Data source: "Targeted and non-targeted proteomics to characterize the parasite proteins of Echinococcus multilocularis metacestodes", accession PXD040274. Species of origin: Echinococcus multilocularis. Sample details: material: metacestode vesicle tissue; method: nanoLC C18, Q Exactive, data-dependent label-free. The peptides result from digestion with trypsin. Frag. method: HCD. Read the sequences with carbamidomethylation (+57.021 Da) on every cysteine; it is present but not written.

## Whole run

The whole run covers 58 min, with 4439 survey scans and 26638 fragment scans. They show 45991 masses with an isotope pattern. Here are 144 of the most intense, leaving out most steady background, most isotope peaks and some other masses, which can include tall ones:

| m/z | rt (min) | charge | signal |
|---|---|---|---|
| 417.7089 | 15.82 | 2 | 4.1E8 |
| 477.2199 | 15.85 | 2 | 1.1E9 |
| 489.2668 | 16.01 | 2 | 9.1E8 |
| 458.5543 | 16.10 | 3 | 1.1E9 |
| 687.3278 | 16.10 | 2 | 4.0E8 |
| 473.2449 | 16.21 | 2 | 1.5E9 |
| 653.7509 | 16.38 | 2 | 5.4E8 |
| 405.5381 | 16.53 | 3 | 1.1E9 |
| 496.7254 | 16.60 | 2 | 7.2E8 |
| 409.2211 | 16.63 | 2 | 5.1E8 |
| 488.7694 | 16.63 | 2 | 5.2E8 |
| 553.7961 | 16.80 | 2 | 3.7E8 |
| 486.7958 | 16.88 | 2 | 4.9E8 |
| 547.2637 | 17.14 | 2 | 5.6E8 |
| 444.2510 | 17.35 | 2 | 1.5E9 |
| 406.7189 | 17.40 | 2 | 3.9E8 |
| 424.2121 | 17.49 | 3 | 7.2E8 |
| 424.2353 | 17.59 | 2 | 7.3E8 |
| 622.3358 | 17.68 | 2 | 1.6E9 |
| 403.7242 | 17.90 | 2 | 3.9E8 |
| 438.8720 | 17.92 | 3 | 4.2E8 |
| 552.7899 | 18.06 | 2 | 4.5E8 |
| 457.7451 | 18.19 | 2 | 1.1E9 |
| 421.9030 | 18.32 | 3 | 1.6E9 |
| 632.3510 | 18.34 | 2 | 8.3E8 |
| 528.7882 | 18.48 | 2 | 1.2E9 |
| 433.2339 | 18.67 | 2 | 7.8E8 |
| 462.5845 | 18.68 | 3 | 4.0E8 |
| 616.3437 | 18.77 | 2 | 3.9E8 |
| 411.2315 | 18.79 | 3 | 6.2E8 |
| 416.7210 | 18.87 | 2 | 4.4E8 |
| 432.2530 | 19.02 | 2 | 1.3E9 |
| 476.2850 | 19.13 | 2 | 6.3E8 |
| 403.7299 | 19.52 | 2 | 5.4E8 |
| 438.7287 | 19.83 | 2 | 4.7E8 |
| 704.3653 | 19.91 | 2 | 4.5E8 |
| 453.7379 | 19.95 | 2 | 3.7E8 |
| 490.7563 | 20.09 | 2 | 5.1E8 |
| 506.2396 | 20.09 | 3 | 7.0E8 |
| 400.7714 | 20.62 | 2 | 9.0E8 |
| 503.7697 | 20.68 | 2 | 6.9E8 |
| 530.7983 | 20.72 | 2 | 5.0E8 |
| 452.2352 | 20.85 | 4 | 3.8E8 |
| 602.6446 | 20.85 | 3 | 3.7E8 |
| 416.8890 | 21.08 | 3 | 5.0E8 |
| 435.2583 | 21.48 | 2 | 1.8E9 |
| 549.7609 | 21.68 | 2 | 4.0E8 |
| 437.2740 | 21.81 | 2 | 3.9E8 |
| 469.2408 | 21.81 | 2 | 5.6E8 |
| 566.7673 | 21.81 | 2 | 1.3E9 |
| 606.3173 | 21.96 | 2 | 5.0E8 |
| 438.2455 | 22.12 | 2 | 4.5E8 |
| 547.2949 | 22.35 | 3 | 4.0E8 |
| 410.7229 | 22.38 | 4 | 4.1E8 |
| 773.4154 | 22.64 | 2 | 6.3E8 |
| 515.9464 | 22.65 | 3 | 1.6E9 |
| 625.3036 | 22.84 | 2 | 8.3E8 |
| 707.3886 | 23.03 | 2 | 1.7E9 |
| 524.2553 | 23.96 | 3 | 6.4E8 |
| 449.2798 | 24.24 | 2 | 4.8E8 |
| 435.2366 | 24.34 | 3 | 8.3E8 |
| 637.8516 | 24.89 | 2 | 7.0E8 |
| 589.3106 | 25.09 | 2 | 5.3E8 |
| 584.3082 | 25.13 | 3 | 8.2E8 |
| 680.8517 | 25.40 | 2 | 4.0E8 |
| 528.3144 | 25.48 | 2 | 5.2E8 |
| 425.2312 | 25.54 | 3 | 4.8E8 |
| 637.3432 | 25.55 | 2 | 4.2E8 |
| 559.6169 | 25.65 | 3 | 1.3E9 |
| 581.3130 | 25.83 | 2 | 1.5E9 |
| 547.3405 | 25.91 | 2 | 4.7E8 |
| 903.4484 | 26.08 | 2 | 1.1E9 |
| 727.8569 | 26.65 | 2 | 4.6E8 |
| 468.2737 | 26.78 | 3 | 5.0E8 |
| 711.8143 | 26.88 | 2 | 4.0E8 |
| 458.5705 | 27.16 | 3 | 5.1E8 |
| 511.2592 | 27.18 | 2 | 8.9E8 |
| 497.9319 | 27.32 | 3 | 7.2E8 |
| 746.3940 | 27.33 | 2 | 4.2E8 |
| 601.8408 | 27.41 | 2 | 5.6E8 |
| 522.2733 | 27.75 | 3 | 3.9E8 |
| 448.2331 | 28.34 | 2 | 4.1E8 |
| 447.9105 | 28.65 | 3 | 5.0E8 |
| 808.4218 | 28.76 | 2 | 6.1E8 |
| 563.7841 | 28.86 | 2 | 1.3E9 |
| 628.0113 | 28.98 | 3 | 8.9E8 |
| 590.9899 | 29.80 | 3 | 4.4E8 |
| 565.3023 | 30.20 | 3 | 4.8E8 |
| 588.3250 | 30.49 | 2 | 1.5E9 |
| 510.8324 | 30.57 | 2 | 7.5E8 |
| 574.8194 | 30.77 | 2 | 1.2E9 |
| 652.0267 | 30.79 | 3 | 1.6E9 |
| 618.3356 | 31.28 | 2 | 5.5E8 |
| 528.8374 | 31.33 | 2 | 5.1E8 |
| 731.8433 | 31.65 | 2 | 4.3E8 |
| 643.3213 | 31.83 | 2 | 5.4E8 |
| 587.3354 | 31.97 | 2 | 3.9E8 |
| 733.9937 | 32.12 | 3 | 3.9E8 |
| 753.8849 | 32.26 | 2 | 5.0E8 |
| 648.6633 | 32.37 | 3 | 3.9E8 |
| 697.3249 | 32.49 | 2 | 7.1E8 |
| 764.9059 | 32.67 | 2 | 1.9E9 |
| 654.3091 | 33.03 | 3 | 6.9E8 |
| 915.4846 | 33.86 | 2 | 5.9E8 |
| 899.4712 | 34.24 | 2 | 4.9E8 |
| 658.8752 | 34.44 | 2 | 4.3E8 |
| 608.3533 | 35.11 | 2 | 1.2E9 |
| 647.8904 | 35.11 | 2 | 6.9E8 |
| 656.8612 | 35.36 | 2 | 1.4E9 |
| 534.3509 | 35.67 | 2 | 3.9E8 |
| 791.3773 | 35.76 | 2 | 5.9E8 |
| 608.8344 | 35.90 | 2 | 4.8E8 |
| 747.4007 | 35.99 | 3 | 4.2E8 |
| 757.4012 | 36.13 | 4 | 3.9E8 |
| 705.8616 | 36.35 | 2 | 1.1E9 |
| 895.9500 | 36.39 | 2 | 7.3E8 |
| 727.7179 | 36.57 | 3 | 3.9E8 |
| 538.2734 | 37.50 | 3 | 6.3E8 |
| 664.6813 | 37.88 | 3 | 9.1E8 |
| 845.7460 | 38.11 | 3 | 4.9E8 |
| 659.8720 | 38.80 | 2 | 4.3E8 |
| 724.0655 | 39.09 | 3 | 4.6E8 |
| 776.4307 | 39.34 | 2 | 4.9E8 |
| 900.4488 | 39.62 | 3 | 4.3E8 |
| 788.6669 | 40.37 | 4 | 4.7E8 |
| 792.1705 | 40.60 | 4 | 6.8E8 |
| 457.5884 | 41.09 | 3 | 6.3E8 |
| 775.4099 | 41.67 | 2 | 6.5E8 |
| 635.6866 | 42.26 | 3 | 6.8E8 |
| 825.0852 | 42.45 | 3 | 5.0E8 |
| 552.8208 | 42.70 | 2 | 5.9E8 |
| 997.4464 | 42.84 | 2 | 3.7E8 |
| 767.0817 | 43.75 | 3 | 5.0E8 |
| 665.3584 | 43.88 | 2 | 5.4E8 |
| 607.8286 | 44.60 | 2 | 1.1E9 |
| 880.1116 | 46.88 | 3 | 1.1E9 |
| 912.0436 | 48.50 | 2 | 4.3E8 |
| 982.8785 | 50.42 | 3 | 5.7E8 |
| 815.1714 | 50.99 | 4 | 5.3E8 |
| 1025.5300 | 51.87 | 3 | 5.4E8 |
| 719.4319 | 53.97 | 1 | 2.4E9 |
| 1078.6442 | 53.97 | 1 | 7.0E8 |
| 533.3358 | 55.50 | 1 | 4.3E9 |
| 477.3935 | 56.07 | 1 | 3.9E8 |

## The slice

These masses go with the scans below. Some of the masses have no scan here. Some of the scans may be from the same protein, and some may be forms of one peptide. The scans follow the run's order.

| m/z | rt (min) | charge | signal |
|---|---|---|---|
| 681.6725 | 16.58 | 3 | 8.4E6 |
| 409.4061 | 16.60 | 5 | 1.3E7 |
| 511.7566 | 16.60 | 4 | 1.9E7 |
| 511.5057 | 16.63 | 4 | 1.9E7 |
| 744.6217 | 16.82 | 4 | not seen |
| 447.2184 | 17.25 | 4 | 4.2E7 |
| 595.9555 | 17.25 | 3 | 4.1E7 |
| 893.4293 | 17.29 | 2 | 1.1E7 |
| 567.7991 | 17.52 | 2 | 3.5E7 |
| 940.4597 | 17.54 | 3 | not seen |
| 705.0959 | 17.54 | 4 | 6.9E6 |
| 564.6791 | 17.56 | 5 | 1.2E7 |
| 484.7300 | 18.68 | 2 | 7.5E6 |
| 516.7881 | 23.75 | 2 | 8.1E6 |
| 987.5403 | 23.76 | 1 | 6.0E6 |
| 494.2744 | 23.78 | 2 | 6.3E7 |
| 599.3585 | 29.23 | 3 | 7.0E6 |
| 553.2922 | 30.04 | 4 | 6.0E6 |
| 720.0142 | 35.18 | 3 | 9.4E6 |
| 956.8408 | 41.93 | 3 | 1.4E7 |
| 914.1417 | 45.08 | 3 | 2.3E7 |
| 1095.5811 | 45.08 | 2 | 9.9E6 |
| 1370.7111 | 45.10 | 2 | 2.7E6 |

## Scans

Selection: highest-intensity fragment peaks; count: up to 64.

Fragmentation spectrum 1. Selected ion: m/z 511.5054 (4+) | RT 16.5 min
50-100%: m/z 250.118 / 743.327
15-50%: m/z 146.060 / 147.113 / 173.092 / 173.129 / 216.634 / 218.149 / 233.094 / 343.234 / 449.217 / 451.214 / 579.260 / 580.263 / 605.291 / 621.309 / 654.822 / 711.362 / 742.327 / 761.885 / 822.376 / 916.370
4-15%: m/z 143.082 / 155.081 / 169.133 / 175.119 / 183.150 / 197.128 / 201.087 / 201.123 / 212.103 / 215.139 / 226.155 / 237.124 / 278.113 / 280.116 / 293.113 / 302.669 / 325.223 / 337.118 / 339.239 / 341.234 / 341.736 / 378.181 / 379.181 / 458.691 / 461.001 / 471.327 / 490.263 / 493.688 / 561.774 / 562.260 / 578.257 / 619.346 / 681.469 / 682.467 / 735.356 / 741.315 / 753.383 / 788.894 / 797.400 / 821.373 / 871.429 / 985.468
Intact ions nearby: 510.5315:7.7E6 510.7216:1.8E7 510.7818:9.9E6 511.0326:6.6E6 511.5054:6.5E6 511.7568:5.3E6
Assigned peaks: 175.12 -> y1 +R | 619.35 -> y5 | 871.43 -> y7 +HD | 985.47 -> y8 +N | 561.77 -> y9++ +H | 605.29 -> y10++ +S | 654.82 -> y11++ +V | 711.36 -> y12++ +I | 761.89 -> y13++ +T | 797.40 -> y14++ +A | 735.36 -> b8 | 753.38 -> y13-NH3++ | 788.89 -> y14-NH3++
Putative IDs: {"AGGTYATIVSHNHDTNKTR": 0.99}

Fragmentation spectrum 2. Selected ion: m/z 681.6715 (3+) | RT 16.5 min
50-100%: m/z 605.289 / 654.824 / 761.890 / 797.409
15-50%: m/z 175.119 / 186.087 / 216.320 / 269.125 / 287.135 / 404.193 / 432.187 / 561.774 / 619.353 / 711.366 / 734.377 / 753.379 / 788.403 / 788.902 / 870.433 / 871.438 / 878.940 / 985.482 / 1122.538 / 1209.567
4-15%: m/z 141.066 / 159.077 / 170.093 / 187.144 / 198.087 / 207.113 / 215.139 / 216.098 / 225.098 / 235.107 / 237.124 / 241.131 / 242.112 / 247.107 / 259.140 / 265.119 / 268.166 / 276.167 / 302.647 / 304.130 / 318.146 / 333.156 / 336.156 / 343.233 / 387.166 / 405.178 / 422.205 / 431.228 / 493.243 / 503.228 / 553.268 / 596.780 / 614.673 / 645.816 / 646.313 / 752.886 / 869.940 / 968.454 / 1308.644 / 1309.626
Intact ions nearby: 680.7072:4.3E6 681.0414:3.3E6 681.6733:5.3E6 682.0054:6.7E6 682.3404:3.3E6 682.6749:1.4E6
The same neutral mass as scan 1, in a different charge state and at about the same time. Shared peaks include scan 1's y7, y8, y9++, y10++, y11++, y12++, y13++ and y14++.
Assigned peaks: 175.12 -> y1 +R | 276.17 -> y2 +T | 619.35 -> y5 +TNK | 734.38 -> y6 +D | 871.44 -> y7 +H | 985.48 -> y8 +N | 493.24 -> y8++ | 1122.54 -> y9 +H | 561.77 -> y9++ | 1209.57 -> y10 +S | 605.29 -> y10++ | 1308.64 -> y11 +V | 654.82 -> y11++ | 711.37 -> y12++ +I | 761.89 -> y13++ +T | 797.41 -> y14++ +A | 878.94 -> y15++ +Y | 186.09 -> b3 +AGG | 287.14 -> b4 +T | 1309.63 -> b13 | 259.14 -> y2-NH3 | 968.45 -> y8-NH3 | 596.78 -> y10-NH3++ | 645.82 -> y11-H2O++ | 752.89 -> y13-H2O++ | 753.38 -> y13-NH3++ | 788.40 -> y14-H2O++ | 788.90 -> y14-NH3++ | 869.94 -> y15-H2O++ | 870.43 -> y15-NH3++ | 269.13 -> b4-H2O | 432.19 -> b5-H2O | 503.23 -> b6-H2O | 646.31 -> b13-H2O++ | 141.07 -> GT-H2O internal | 159.08 -> GT internal | 187.14 -> TI-CO internal | 198.09 -> TN-H2O internal | 207.11 -> YA-CO internal | 215.14 -> TI internal | 216.10 -> TN internal | 225.10 -> SH internal | 235.11 -> YA internal | 237.12 -> TY-CO internal | 247.11 -> TY-H2O internal | 265.12 -> TY internal | 318.15 -> TYA-H2O internal | 336.16 -> TYA internal
Putative IDs: {"AGGTYATIVSHNHDTNKTR": 0.99}

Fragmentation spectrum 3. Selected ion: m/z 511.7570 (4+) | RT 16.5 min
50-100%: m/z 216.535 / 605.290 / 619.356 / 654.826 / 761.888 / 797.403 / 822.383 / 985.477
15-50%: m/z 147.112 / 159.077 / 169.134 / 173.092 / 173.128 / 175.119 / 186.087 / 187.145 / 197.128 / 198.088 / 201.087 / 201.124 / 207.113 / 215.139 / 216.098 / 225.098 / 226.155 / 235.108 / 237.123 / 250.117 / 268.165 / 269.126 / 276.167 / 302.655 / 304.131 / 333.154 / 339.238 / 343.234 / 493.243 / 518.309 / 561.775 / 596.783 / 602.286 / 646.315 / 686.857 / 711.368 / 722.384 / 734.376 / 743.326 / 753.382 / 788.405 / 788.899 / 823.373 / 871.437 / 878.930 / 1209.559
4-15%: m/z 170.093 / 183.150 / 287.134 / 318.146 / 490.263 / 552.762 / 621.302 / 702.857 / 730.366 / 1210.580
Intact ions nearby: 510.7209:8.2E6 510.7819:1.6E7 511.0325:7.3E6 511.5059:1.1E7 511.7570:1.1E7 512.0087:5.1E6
Assigned peaks: 175.12 -> y1 +R | 276.17 -> y2 +T | 518.31 -> y4 +NK | 619.36 -> y5 +T | 734.38 -> y6 +D | 871.44 -> y7 +H | 985.48 -> y8 +N | 493.24 -> y8++ | 561.78 -> y9++ +H | 1209.56 -> y10 +S | 605.29 -> y10++ | 654.83 -> y11++ +V | 711.37 -> y12++ +I | 761.89 -> y13++ +T | 797.40 -> y14++ +A | 878.93 -> y15++ +Y | 186.09 -> b3 +AGG | 287.13 -> b4 +T | 552.76 -> y9-H2O++ | 596.78 -> y10-NH3++ | 702.86 -> y12-NH3++ | 753.38 -> y13-NH3++ | 788.41 -> y14-H2O++ | 788.90 -> y14-NH3++ | 269.13 -> b4-H2O | 646.32 -> b13-H2O++ | 159.08 -> GT internal | 173.09 -> AT internal | 187.15 -> TI-CO internal | 197.13 -> TI-H2O internal | 198.09 -> TN-H2O internal | 207.11 -> YA-CO internal | 215.14 -> TI internal | 216.10 -> TN internal | 225.10 -> SH internal | 235.11 -> YA internal
Putative IDs: {"AGGTYATIVSHNHDTNKTR via the M+1 peak": 0.99}

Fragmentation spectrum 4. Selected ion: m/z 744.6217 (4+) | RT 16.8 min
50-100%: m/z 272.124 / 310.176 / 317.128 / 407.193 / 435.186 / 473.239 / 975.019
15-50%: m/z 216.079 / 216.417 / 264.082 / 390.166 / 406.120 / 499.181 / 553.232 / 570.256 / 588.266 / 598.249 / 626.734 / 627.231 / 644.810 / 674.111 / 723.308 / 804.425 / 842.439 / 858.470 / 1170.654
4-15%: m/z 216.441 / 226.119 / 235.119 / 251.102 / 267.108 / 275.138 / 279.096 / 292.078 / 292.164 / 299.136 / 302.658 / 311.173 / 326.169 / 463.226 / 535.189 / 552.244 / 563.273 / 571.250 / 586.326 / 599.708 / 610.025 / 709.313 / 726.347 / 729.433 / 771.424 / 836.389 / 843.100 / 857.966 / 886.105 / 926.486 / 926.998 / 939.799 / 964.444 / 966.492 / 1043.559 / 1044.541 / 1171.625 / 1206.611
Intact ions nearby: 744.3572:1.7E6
Assigned peaks: 729.43 -> y6 | 857.97 -> y16++ | 926.49 -> y17++ +H | 975.02 -> y18++ +P | 1043.56 -> y19++ +H | 804.43 -> y22+++ +PVE | 842.44 -> y23+++ +N | 886.11 -> y24+++ +M | 317.13 -> b3 +GVC | 966.49 -> y18-NH3++ | 552.24 -> b10-H2O++ | 858.47 -> y16++ M+1
Putative IDs: {"GVCMNPVEHPHGGGNHQHIGKPSTIRR via the M+3 peak": 0.85, "GVCMN(deam)PVEHPHGGGNHQHIGKPSTIRR via the M+2 peak": 0.05}
Either deamidation, or the instrument picked a heavier isotope.

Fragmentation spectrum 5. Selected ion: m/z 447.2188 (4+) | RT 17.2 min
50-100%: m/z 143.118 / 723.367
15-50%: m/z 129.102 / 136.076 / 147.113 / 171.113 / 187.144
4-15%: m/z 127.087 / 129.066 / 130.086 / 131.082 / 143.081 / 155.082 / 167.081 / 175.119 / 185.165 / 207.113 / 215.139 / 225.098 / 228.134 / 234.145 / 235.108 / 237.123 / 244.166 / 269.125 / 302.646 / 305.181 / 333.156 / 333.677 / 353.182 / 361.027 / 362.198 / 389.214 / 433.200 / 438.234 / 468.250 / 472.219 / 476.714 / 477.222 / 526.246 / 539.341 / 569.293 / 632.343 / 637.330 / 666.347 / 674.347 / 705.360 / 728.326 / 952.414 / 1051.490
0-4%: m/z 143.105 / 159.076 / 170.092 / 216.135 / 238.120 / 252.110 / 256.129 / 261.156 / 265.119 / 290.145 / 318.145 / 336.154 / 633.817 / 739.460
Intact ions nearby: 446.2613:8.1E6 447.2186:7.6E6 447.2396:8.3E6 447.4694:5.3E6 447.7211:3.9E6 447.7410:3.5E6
Compared with scan 1, the neutral mass is about 257.15 Da lighter. Moved by the same mass, divided by the ion's charge: that scan's y5 to 362.20 (y3 here), y8 to 728.33 (y6 here), y9++ to 433.20 (y7++ here), y10++ to 476.71 (y8++ here), y11++ to 526.25 (y9++ here).
Assigned peaks: 147.11 -> y1 +K | 261.16 -> y2 +N | 131.08 -> y2++ | 362.20 -> y3 +T | 477.22 -> y4 +D | 728.33 -> y6 +NH | 433.20 -> y7++ +H | 952.41 -> y8 +S | 476.71 -> y8++ | 318.15 -> y8+++ | 1051.49 -> y9 +V | 526.25 -> y9++ | 129.07 -> b2 +AG | 129.10 -> y1-H2O | 130.09 -> y1-NH3 | 269.13 -> b4-H2O | 336.15 -> TYA internal | 136.08 -> Imm-Y
Putative IDs: {"AGGTYATIVSHNHDTNK": 0.99}
Probably co-isolated: GIGPTYASK (2+), giving 171.11 -> b2 | 228.13 -> b3 | 234.15 -> y2 | 305.18 -> y3 | 569.29 -> y5 | 666.35 -> y6 | 723.37 -> y7

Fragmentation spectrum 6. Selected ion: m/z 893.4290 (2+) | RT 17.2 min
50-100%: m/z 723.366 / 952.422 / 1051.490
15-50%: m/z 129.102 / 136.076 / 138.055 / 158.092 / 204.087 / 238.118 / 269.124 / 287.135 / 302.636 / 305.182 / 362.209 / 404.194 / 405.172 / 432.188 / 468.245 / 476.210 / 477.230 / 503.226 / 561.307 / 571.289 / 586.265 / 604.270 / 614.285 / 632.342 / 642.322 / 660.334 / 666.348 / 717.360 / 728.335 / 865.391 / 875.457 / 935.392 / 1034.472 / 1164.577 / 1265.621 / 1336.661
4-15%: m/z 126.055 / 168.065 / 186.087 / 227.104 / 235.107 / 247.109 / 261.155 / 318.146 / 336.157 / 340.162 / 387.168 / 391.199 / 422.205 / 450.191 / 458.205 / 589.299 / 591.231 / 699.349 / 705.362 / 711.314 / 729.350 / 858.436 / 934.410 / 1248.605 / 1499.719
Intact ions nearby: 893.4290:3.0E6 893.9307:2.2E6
Same neutral mass as scan 5, in a different charge state and at about the same time. Shared peaks include scan 5's y2, y4, y6, y8 and y9.
Assigned peaks: 261.16 -> y2 +NK | 477.23 -> y4 +DT | 614.29 -> y5 +H | 728.34 -> y6 +N | 865.39 -> y7 +H | 952.42 -> y8 +S | 1051.49 -> y9 +V | 1164.58 -> y10 +I | 1265.62 -> y11 +T | 1336.66 -> y12 +A | 1499.72 -> y13 +Y | 186.09 -> b3 +AGG | 287.14 -> b4 +T | 129.10 -> y1-H2O | 934.41 -> y8-H2O | 935.39 -> y8-NH3 | 1034.47 -> y9-NH3 | 1248.61 -> y11-NH3 | 269.12 -> b4-H2O | 432.19 -> b5-H2O | 503.23 -> b6-H2O | 604.27 -> b7-H2O | 717.36 -> b8-H2O | 158.09 -> a3 | 235.11 -> YA internal | 318.15 -> TYA-H2O internal | 336.16 -> TYA internal | 136.08 -> Imm-Y
Putative IDs: {"AGGTYATIVSHNHDTNK": 0.99}

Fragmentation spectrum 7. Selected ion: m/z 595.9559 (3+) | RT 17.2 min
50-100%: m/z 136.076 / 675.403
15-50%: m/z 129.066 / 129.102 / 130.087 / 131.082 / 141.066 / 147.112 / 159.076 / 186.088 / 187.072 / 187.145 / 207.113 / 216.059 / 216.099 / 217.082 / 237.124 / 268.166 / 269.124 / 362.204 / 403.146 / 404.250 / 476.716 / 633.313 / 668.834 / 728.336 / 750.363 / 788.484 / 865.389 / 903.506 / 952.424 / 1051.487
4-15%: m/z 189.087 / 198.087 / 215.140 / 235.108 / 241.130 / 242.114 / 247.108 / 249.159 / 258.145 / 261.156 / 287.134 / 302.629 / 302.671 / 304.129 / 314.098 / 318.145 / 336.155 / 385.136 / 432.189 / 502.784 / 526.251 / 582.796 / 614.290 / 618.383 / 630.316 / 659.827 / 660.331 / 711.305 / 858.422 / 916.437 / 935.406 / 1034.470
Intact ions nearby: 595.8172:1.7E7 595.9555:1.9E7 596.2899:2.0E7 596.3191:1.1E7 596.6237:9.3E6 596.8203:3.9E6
Same neutral mass as scan 5, in a different charge state and at about the same time. Recurring here: that scan's y2, y2++, y3, y6, y8, y8++, y9 and y9++.
Assigned peaks: 147.11 -> y1 +K | 261.16 -> y2 +N | 131.08 -> y2++ | 362.20 -> y3 +T | 614.29 -> y5 +HD | 728.34 -> y6 +N | 865.39 -> y7 +H | 952.42 -> y8 +S | 476.72 -> y8++ | 1051.49 -> y9 +V | 526.25 -> y9++ | 582.80 -> y10++ +I | 633.31 -> y11++ +T | 668.83 -> y12++ +A | 750.36 -> y13++ +Y | 129.07 -> b2 +AG | 186.09 -> b3 +G | 287.13 -> b4 +T | 129.10 -> y1-H2O | 130.09 -> y1-NH3 | 711.31 -> y6-NH3 | 935.41 -> y8-NH3 | 1034.47 -> y9-NH3 | 659.83 -> y12-H2O++ | 269.12 -> b4-H2O | 432.19 -> b5-H2O | 141.07 -> GT-H2O internal | 159.08 -> GT internal | 187.15 -> TI-CO internal | 189.09 -> DT-CO internal | 198.09 -> TN-H2O internal | 207.11 -> YA-CO internal | 215.14 -> TI internal | 216.10 -> TN internal | 217.08 -> DT internal | 235.11 -> YA internal | 318.15 -> TYA-H2O internal | 336.16 -> TYA internal | 136.08 -> Imm-Y | 660.33 -> y12-H2O++ M+1
Putative IDs: {"AGGTYATIVSHNHDTNK": 0.99}

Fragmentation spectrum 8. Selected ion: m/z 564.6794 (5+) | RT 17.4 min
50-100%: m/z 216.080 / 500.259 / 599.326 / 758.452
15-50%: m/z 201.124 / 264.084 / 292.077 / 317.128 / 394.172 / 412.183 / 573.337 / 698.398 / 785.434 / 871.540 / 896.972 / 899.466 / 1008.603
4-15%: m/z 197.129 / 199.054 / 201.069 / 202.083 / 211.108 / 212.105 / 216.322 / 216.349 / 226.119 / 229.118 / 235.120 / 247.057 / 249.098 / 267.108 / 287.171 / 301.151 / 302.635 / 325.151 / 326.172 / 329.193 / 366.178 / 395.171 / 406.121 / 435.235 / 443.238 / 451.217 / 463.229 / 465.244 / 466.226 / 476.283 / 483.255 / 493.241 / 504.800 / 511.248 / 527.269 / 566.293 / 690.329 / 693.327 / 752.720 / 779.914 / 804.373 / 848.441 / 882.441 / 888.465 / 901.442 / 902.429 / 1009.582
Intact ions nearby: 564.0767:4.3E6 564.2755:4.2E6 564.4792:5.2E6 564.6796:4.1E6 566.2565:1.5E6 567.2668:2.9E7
Assigned peaks: 476.28 -> y4 | 573.34 -> y5 +P | 287.17 -> y5++ | 758.45 -> y7 +GK | 871.54 -> y8 +I | 1008.60 -> y9 +H | 504.80 -> y9++ | 779.91 -> y15++ | 848.44 -> y16++ +H | 896.97 -> y17++ +P | 317.13 -> b3 +GVC | 888.47 -> y17-NH3++ | 326.17 -> PVE internal | 366.18 -> VEH internal | 406.12 -> CMN internal | 463.23 -> PVEH internal
Putative IDs: {"GVCMNPVEHPHGGGNHQHIGKPSTIR via the M+3 peak": 0.85}

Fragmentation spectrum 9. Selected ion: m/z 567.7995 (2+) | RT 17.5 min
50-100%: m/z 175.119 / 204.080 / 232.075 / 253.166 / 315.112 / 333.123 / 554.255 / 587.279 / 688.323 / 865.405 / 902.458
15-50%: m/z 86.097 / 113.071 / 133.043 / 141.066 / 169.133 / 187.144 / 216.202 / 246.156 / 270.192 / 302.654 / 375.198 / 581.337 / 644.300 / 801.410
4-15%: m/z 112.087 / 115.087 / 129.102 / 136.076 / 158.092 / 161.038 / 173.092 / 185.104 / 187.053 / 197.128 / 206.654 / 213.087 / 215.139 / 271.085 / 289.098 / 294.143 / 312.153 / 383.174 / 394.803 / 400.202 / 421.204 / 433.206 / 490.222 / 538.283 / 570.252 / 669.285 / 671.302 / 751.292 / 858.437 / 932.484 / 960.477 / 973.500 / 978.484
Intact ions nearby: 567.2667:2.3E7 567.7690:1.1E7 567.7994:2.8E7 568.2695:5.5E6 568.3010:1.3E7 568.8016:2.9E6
Assigned peaks: 175.12 -> y1 +R | 554.26 -> y4 +YSE | 669.29 -> y5 +D | 865.41 -> y7 +PV | 433.21 -> y7++ | 270.19 -> b2 +LR | 581.34 -> b5 +PVD | 960.48 -> b8 +YSE | 158.09 -> y1-NH3 | 253.17 -> b2-NH3 | 932.48 -> a8 | 312.15 -> PVD internal | 86.10 -> Imm-L/I | 112.09 -> Imm-R-NH3 | 136.08 -> Imm-Y
Putative IDs: {"LRPVDYSER": 0.99}
Probably co-isolated: CATITPDEAR (2+), giving 232.08 -> b2 | 246.16 -> y2 | 333.12 -> b3 | 375.20 -> y3 | 490.22 -> y4 | 587.28 -> y5 | 688.32 -> y6 | 801.41 -> y7 | 902.46 -> y8 | 973.50 -> y9

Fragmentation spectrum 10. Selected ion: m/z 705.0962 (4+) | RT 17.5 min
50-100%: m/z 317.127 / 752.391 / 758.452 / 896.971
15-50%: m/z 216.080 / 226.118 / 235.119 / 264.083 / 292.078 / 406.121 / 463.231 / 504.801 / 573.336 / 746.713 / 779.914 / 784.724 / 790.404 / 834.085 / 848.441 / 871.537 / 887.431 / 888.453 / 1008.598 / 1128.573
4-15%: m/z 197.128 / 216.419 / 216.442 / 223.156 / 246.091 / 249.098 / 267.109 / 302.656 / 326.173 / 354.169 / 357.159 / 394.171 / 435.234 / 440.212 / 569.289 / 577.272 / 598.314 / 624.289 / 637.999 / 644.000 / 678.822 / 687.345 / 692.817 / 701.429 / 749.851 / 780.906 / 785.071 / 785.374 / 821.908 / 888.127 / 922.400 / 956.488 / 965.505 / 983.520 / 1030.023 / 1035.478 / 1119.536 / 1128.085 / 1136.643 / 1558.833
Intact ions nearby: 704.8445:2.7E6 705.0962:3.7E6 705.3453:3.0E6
Assigned peaks: 573.34 -> y5 | 701.43 -> y6 +K | 758.45 -> y7 +G | 871.54 -> y8 +I | 1008.60 -> y9 +H | 504.80 -> y9++ | 1136.64 -> y10 +Q | 1558.83 -> y15 | 779.91 -> y15++ | 848.44 -> y16++ +H | 896.97 -> y17++ +P | 598.31 -> y17+++ | 965.51 -> y18++ +H | 644.00 -> y18+++ | 1030.02 -> y19++ +E | 1128.09 -> y21++ +PV | 752.39 -> y21+++ | 790.40 -> y22+++ +N | 834.09 -> y23+++ +M | 887.43 -> y24+++ +C | 317.13 -> b3 +GVC | 888.45 -> y17-NH3++ | 956.49 -> y18-H2O++ | 197.13 -> PV internal | 235.12 -> HP internal | 246.09 -> MN internal | 249.10 -> EH-H2O internal | 264.08 -> CM-CO internal | 267.11 -> EH internal | 292.08 -> CM internal | 326.17 -> PVE internal | 406.12 -> CMN internal | 440.21 -> NPVE internal | 463.23 -> PVEH internal
Putative IDs: {"GVCMNPVEHPHGGGNHQHIGKPSTIR via the M+1 peak": 0.98}

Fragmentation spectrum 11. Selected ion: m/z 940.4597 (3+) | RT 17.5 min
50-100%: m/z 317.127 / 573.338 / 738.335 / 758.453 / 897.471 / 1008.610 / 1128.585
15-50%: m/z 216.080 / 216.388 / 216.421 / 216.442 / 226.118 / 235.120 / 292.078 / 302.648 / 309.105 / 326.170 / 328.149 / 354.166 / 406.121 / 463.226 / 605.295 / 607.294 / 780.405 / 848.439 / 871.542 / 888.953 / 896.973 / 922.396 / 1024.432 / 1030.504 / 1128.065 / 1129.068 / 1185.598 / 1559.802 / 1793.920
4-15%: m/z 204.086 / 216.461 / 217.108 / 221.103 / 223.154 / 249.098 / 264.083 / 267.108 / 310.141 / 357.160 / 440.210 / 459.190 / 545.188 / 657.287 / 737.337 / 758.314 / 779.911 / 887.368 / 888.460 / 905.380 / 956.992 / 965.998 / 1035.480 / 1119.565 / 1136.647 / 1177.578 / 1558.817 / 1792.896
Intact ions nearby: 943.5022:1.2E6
Assigned peaks: 573.34 -> y5 | 758.45 -> y7 +GK | 871.54 -> y8 +I | 1008.61 -> y9 +H | 1136.65 -> y10 +Q | 1559.80 -> y15 | 780.41 -> y15++ | 1793.92 -> y17 +PH | 897.47 -> y17++ | 966.00 -> y18++ +H | 1030.50 -> y19++ +E | 1128.59 -> y21++ +PV | 1185.60 -> y22++ +N | 317.13 -> b3 +GVC | 887.37 -> b8 | 1024.43 -> b9 +H | 905.38 -> b17++ | 888.46 -> y17-H2O++ | 888.95 -> y17-NH3++ | 956.99 -> y18-H2O++ | 1119.57 -> y21-H2O++ | 545.19 -> b5-NH3 | 235.12 -> HP internal | 249.10 -> EH-H2O internal | 264.08 -> CM-CO internal | 267.11 -> EH internal | 292.08 -> CM internal | 326.17 -> PVE internal | 406.12 -> CMN internal
Putative IDs: {"GVCMNPVEHPHGGGN(deam)HQHIGKPSTIR via the M+2 peak": 0.85}

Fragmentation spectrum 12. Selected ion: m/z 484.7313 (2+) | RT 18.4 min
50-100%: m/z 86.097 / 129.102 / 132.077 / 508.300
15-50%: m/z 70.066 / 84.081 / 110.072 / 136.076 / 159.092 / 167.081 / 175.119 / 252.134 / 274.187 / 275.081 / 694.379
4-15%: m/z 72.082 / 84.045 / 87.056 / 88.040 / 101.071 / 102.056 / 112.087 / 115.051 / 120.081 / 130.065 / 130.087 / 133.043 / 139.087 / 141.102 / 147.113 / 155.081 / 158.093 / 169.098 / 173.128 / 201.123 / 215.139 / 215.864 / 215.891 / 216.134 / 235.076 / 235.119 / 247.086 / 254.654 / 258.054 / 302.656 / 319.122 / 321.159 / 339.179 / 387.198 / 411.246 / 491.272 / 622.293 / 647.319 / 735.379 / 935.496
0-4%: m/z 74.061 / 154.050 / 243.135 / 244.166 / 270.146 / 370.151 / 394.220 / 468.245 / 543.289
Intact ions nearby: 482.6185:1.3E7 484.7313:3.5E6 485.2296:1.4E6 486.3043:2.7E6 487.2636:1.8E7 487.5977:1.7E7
Assigned peaks: 175.12 -> y1 +R | 274.19 -> y2 +V | 411.25 -> y3 +H | 508.30 -> y4 +P | 254.65 -> y4++ | 694.38 -> y5 +W | 275.08 -> b2 +NC | 158.09 -> y1-NH3 | 394.22 -> y3-NH3 | 491.27 -> y4-NH3 | 339.18 -> y5-NH3++ | 258.05 -> b2-NH3 | 87.06 -> a1 | 247.09 -> a2 | 70.07 -> Imm-P | 72.08 -> Imm-V | 110.07 -> Imm-H | 112.09 -> Imm-R-NH3 | 133.04 -> Imm-C(cam) | 159.09 -> Imm-W
Putative IDs: {"NCWPHVR": 0.99}

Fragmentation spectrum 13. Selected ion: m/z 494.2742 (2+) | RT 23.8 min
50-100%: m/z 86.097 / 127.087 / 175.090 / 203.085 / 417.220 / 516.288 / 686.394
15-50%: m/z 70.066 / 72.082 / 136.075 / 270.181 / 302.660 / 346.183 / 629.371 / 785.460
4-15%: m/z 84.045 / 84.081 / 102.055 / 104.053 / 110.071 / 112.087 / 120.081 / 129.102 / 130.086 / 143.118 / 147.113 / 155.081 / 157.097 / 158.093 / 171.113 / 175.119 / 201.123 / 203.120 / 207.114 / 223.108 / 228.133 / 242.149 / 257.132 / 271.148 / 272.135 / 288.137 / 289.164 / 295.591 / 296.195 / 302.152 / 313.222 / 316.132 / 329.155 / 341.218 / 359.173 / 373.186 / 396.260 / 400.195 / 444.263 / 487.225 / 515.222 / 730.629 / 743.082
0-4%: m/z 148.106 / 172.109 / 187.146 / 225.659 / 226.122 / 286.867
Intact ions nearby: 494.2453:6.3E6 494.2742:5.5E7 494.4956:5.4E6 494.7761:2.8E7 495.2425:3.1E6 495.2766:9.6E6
Assigned peaks: 175.12 -> y1 +R | 289.16 -> y3 +GG | 346.18 -> y4 +G | 417.22 -> y5 +A | 516.29 -> y6 +V | 629.37 -> y7 +L | 686.39 -> y8 +G | 785.46 -> y9 +V | 203.09 -> b2 +AM | 302.15 -> b3 +V | 359.17 -> b4 +G | 158.09 -> y1-NH3 | 271.15 -> y3-H2O | 272.14 -> y3-NH3 | 329.16 -> y4-NH3 | 400.20 -> y5-NH3 | 175.09 -> a2 | 129.10 -> VG-CO internal | 143.12 -> GL-CO internal | 157.10 -> VG internal | 171.11 -> GL internal | 228.13 -> VAG internal | 270.18 -> VGL internal | 288.14 -> MVG internal | 341.22 -> GLVA internal | 72.08 -> Imm-V | 86.10 -> Imm-L/I | 104.05 -> Imm-M | 112.09 -> Imm-R-NH3
Putative IDs: {"AMVGLVAGGGR": 0.99}

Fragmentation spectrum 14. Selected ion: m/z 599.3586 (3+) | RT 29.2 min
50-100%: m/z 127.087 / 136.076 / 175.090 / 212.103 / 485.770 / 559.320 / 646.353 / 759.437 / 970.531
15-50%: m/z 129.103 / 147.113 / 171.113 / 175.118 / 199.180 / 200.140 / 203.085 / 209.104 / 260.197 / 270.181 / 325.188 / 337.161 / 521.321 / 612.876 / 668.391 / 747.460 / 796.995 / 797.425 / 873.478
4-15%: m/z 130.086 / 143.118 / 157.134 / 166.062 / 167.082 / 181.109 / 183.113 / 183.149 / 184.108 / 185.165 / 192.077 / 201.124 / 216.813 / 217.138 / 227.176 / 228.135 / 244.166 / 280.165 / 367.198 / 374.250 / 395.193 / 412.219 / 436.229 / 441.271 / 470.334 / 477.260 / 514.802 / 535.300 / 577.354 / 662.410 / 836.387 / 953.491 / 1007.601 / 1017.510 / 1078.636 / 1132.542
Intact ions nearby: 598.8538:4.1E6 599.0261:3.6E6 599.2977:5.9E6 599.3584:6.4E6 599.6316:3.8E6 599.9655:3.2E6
Assigned peaks: 147.11 -> y1 +K | 260.20 -> y2 +L | 470.33 -> y4 +PI | 577.35 -> y11++ | 612.88 -> y12++ +A | 662.41 -> y13++ +V | 747.46 -> y15++ +GL | 797.00 -> y16++ +V | 203.09 -> b2 +AM | 129.10 -> y1-H2O | 130.09 -> y1-NH3 | 759.44 -> b16-H2O++ | 175.09 -> a2 | 228.14 -> VAG internal | 270.18 -> VGL internal
Putative IDs: {"AMVGLVAGGGRIDKPILK via the M+1 peak": 0.90}

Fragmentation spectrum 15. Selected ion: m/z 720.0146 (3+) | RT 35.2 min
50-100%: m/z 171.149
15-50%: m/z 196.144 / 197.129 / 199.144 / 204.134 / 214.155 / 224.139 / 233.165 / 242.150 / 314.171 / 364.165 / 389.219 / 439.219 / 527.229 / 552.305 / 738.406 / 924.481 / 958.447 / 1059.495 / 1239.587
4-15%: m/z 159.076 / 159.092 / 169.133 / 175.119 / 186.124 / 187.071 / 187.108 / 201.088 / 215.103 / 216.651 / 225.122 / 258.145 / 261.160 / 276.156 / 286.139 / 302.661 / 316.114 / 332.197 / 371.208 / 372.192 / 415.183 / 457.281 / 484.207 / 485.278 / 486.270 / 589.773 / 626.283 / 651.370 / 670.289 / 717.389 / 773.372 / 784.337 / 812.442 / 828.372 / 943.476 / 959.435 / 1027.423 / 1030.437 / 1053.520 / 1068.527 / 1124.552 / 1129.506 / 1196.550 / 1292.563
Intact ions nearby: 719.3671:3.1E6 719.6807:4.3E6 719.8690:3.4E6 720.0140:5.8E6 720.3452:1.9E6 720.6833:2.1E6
Assigned peaks: 204.13 -> y2 +GK | 364.17 -> y3 +C | 527.23 -> y4 +Y | 773.37 -> y6 +FV | 958.45 -> y8 +GQ | 1059.50 -> y9 +T | 1196.55 -> y10 +H | 828.37 -> y15++ | 242.15 -> b2 +QL | 389.22 -> b3 +F | 186.12 -> y2-H2O | 187.11 -> y2-NH3 | 589.77 -> y10-H2O++ | 784.34 -> y14-NH3++ | 224.14 -> b2-H2O | 225.12 -> b2-NH3 | 371.21 -> b3-H2O | 372.19 -> b3-NH3 | 485.28 -> b4-NH3 | 943.48 -> b9-H2O | 1239.59 -> b12-NH3 | 214.16 -> a2 | 332.20 -> FIA internal
Putative IDs: {"QLFIAAEGMHTGQFVYCGK via the M+1 peak": 0.99}

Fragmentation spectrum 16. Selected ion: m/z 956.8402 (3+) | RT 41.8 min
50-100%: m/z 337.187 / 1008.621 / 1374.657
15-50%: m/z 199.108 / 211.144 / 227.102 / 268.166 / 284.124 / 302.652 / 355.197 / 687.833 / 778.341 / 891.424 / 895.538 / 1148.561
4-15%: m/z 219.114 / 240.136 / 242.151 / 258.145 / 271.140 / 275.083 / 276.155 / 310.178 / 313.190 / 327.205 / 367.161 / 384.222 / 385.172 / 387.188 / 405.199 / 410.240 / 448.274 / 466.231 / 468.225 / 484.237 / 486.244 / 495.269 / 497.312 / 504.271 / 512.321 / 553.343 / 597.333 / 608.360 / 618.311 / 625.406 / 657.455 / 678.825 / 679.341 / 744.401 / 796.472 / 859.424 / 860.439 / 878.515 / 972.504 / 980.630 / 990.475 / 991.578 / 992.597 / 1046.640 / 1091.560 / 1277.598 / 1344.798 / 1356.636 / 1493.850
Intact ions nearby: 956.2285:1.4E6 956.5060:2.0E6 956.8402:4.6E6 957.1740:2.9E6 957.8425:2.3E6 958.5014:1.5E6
Assigned peaks: 276.16 -> y2 +EK | 405.20 -> y3 +E | 504.27 -> y4 +V | 618.31 -> y5 +N | 778.34 -> y6 +C | 891.42 -> y7 +I | 1091.56 -> y9 +TV | 1148.56 -> y10 +G | 1277.60 -> y11 +E | 1374.66 -> y12 +P | 687.83 -> y12++ | 512.32 -> b5 | 625.41 -> b6 +I | 796.47 -> b8 +GN | 895.54 -> b9 +V | 448.27 -> b9++ | 1008.62 -> b10 +L | 553.34 -> b11++ +P | 1493.85 -> b15 | 258.15 -> y2-H2O | 387.19 -> y3-H2O | 1356.64 -> y12-H2O | 678.83 -> y12-H2O++ | 878.52 -> b9-NH3 | 991.58 -> b10-NH3 | 1344.80 -> b14-H2O | 980.63 -> a10 | 199.11 -> PE-CO internal | 211.14 -> LP internal | 227.10 -> PE internal | 242.15 -> LQ internal | 268.17 -> PLG internal | 271.14 -> GNV internal | 275.08 -> CN internal | 284.12 -> PEG internal | 313.19 -> ALQ internal | 327.21 -> NVL internal | 355.20 -> PLGS internal | 384.22 -> AALQ internal | 385.17 -> PEGT internal
Putative IDs: {"KAALQIGNVLPLGSMPEGTVICNVEEK via the M+1 peak": 0.99}

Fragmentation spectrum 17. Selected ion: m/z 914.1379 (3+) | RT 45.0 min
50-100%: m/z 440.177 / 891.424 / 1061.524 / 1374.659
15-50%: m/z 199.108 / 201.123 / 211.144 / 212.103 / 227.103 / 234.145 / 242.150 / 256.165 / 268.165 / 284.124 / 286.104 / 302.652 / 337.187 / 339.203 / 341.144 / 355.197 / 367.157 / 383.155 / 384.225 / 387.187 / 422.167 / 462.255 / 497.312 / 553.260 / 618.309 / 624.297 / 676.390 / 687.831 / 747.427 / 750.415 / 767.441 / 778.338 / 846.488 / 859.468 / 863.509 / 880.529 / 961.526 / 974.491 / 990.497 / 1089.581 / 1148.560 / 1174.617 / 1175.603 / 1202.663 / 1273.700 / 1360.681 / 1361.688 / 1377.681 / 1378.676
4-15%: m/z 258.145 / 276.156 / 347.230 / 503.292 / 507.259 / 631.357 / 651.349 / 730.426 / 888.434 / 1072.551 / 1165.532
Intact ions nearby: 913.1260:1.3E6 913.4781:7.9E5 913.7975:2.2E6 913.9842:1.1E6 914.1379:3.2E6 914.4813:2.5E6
Assigned peaks: 276.16 -> y2 +EK | 618.31 -> y5 +NVE | 778.34 -> y6 +C | 891.42 -> y7 +I | 990.50 -> y8 +V | 1148.56 -> y10 +GT | 1374.66 -> y12 +PE | 687.83 -> y12++ | 256.17 -> b3 +AAL | 384.23 -> b4 +Q | 497.31 -> b5 +I | 767.44 -> b8 +GNV | 880.53 -> b9 +L | 258.15 -> y2-H2O | 387.19 -> y3-H2O | 651.35 -> b7-NH3 | 750.42 -> b8-NH3 | 268.17 -> PLG internal | 284.12 -> PEG internal | 355.20 -> PLGS internal
Putative IDs: {"AALQIGNVLPLGSMPEGTVICNVEEK via the M+1 peak": 0.90}

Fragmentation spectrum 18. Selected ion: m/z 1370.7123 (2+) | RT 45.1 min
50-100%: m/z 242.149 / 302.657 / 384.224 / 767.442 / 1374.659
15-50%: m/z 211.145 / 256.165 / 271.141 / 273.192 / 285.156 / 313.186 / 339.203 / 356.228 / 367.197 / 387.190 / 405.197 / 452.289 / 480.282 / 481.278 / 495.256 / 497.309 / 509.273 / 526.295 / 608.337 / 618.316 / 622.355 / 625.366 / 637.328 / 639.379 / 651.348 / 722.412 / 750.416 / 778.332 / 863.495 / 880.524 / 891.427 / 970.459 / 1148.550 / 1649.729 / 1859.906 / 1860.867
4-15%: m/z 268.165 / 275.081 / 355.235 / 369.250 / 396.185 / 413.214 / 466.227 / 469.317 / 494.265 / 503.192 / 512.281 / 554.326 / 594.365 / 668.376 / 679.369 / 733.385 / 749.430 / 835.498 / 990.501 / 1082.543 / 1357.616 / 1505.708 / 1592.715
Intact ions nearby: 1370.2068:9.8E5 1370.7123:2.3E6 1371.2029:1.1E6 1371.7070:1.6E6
Assigned peaks: 405.20 -> y3 +EEK | 618.32 -> y5 +NV | 778.33 -> y6 +C | 891.43 -> y7 +I | 990.50 -> y8 +V | 1148.55 -> y10 +GT | 1374.66 -> y12 +PE | 1505.71 -> y13 +M | 1592.72 -> y14 +S | 1649.73 -> y15 +G | 1859.91 -> y17 +PL | 256.17 -> b3 +AAL | 384.22 -> b4 +Q | 497.31 -> b5 +I | 554.33 -> b6 +G | 668.38 -> b7 +N | 767.44 -> b8 +V | 880.52 -> b9 +L | 387.19 -> y3-H2O | 1357.62 -> y12-NH3 | 367.20 -> b4-NH3 | 480.28 -> b5-NH3 | 651.35 -> b7-NH3 | 749.43 -> b8-H2O | 750.42 -> b8-NH3 | 863.50 -> b9-NH3 | 356.23 -> a4 | 469.32 -> a5 | 211.15 -> LP internal | 242.15 -> LQ internal | 268.17 -> PLG internal | 271.14 -> GNV internal | 275.08 -> CN internal | 285.16 -> IGN internal | 313.19 -> ALQ internal | 355.24 -> LQI internal | 413.21 -> QIGN internal | 503.19 -> CNVE internal
Putative IDs: {"AALQIGNVLPLGSMPEGTVICNVEEK via the M+1 peak": 0.99}

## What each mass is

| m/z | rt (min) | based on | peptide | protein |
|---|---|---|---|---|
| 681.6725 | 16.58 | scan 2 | AGGTYATIVSHNHDTNKTR | Large ribosomal subunit protein uL2 (A0A087VXK9) |
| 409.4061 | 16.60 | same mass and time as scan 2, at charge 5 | AGGTYATIVSHNHDTNKTR | Large ribosomal subunit protein uL2 (A0A087VXK9) |
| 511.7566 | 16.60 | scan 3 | AGGTYATIVSHNHDTNKTR via the M+1 peak | Large ribosomal subunit protein uL2 (A0A087VXK9) |
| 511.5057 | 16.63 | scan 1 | AGGTYATIVSHNHDTNKTR | Large ribosomal subunit protein uL2 (A0A087VXK9) |
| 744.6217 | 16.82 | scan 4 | GVCMNPVEHPHGGGNHQHIGKPSTIRR via the M+3 peak | Large ribosomal subunit protein uL2 (A0A087VXK9) |
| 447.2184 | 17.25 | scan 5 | AGGTYATIVSHNHDTNK | Large ribosomal subunit protein uL2 (A0A087VXK9) |
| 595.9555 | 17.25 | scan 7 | AGGTYATIVSHNHDTNK | Large ribosomal subunit protein uL2 (A0A087VXK9) |
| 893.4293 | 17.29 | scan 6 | AGGTYATIVSHNHDTNK | Large ribosomal subunit protein uL2 (A0A087VXK9) |
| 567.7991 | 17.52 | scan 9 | LRPVDYSER | Large ribosomal subunit protein uL2 (A0A087VXK9) |
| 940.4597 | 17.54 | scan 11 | GVCMNPVEHPHGGGN(deam)HQHIGKPSTIR via the M+2 peak | Large ribosomal subunit protein uL2 (A0A087VXK9) |
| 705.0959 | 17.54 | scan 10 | GVCMNPVEHPHGGGNHQHIGKPSTIR via the M+1 peak | Large ribosomal subunit protein uL2 (A0A087VXK9) |
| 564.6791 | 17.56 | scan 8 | GVCMNPVEHPHGGGNHQHIGKPSTIR via the M+3 peak | Large ribosomal subunit protein uL2 (A0A087VXK9) |
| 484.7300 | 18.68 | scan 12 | NCWPHVR | Large ribosomal subunit protein uL2 (A0A087VXK9) |
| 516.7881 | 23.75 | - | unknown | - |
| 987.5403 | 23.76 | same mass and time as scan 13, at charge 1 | AMVGLVAGGGR | Large ribosomal subunit protein uL2 (A0A087VXK9) |
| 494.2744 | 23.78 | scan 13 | AMVGLVAGGGR | Large ribosomal subunit protein uL2 (A0A087VXK9) |
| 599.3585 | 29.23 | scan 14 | AMVGLVAGGGRIDKPILK via the M+1 peak | Large ribosomal subunit protein uL2 (A0A087VXK9) |
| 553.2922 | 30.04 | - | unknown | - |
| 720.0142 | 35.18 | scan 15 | QLFIAAEGMHTGQFVYCGK via the M+1 peak | Large ribosomal subunit protein uL2 (A0A087VXK9) |
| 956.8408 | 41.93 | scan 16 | KAALQIGNVLPLGSMPEGTVICNVEEK via the M+1 peak | Large ribosomal subunit protein uL2 (A0A087VXK9) |
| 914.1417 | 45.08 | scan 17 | AALQIGNVLPLGSMPEGTVICNVEEK via the M+1 peak | Large ribosomal subunit protein uL2 (A0A087VXK9) |
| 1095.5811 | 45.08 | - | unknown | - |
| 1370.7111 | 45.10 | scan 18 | AALQIGNVLPLGSMPEGTVICNVEEK via the M+1 peak | Large ribosomal subunit protein uL2 (A0A087VXK9) |

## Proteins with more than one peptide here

- Scans 1, 2, 3, 4, 5, 6, 7, 8, 9, 10, 11, 12, 13, 14, 15, 16, 17 and 18: 11 peptides of Large ribosomal subunit protein uL2 (EmuJ_000078000, A0A087VXK9). These scans cover residues 29-37, 74-119, 129-147, 164-181 and 194-227 of its 259 residues.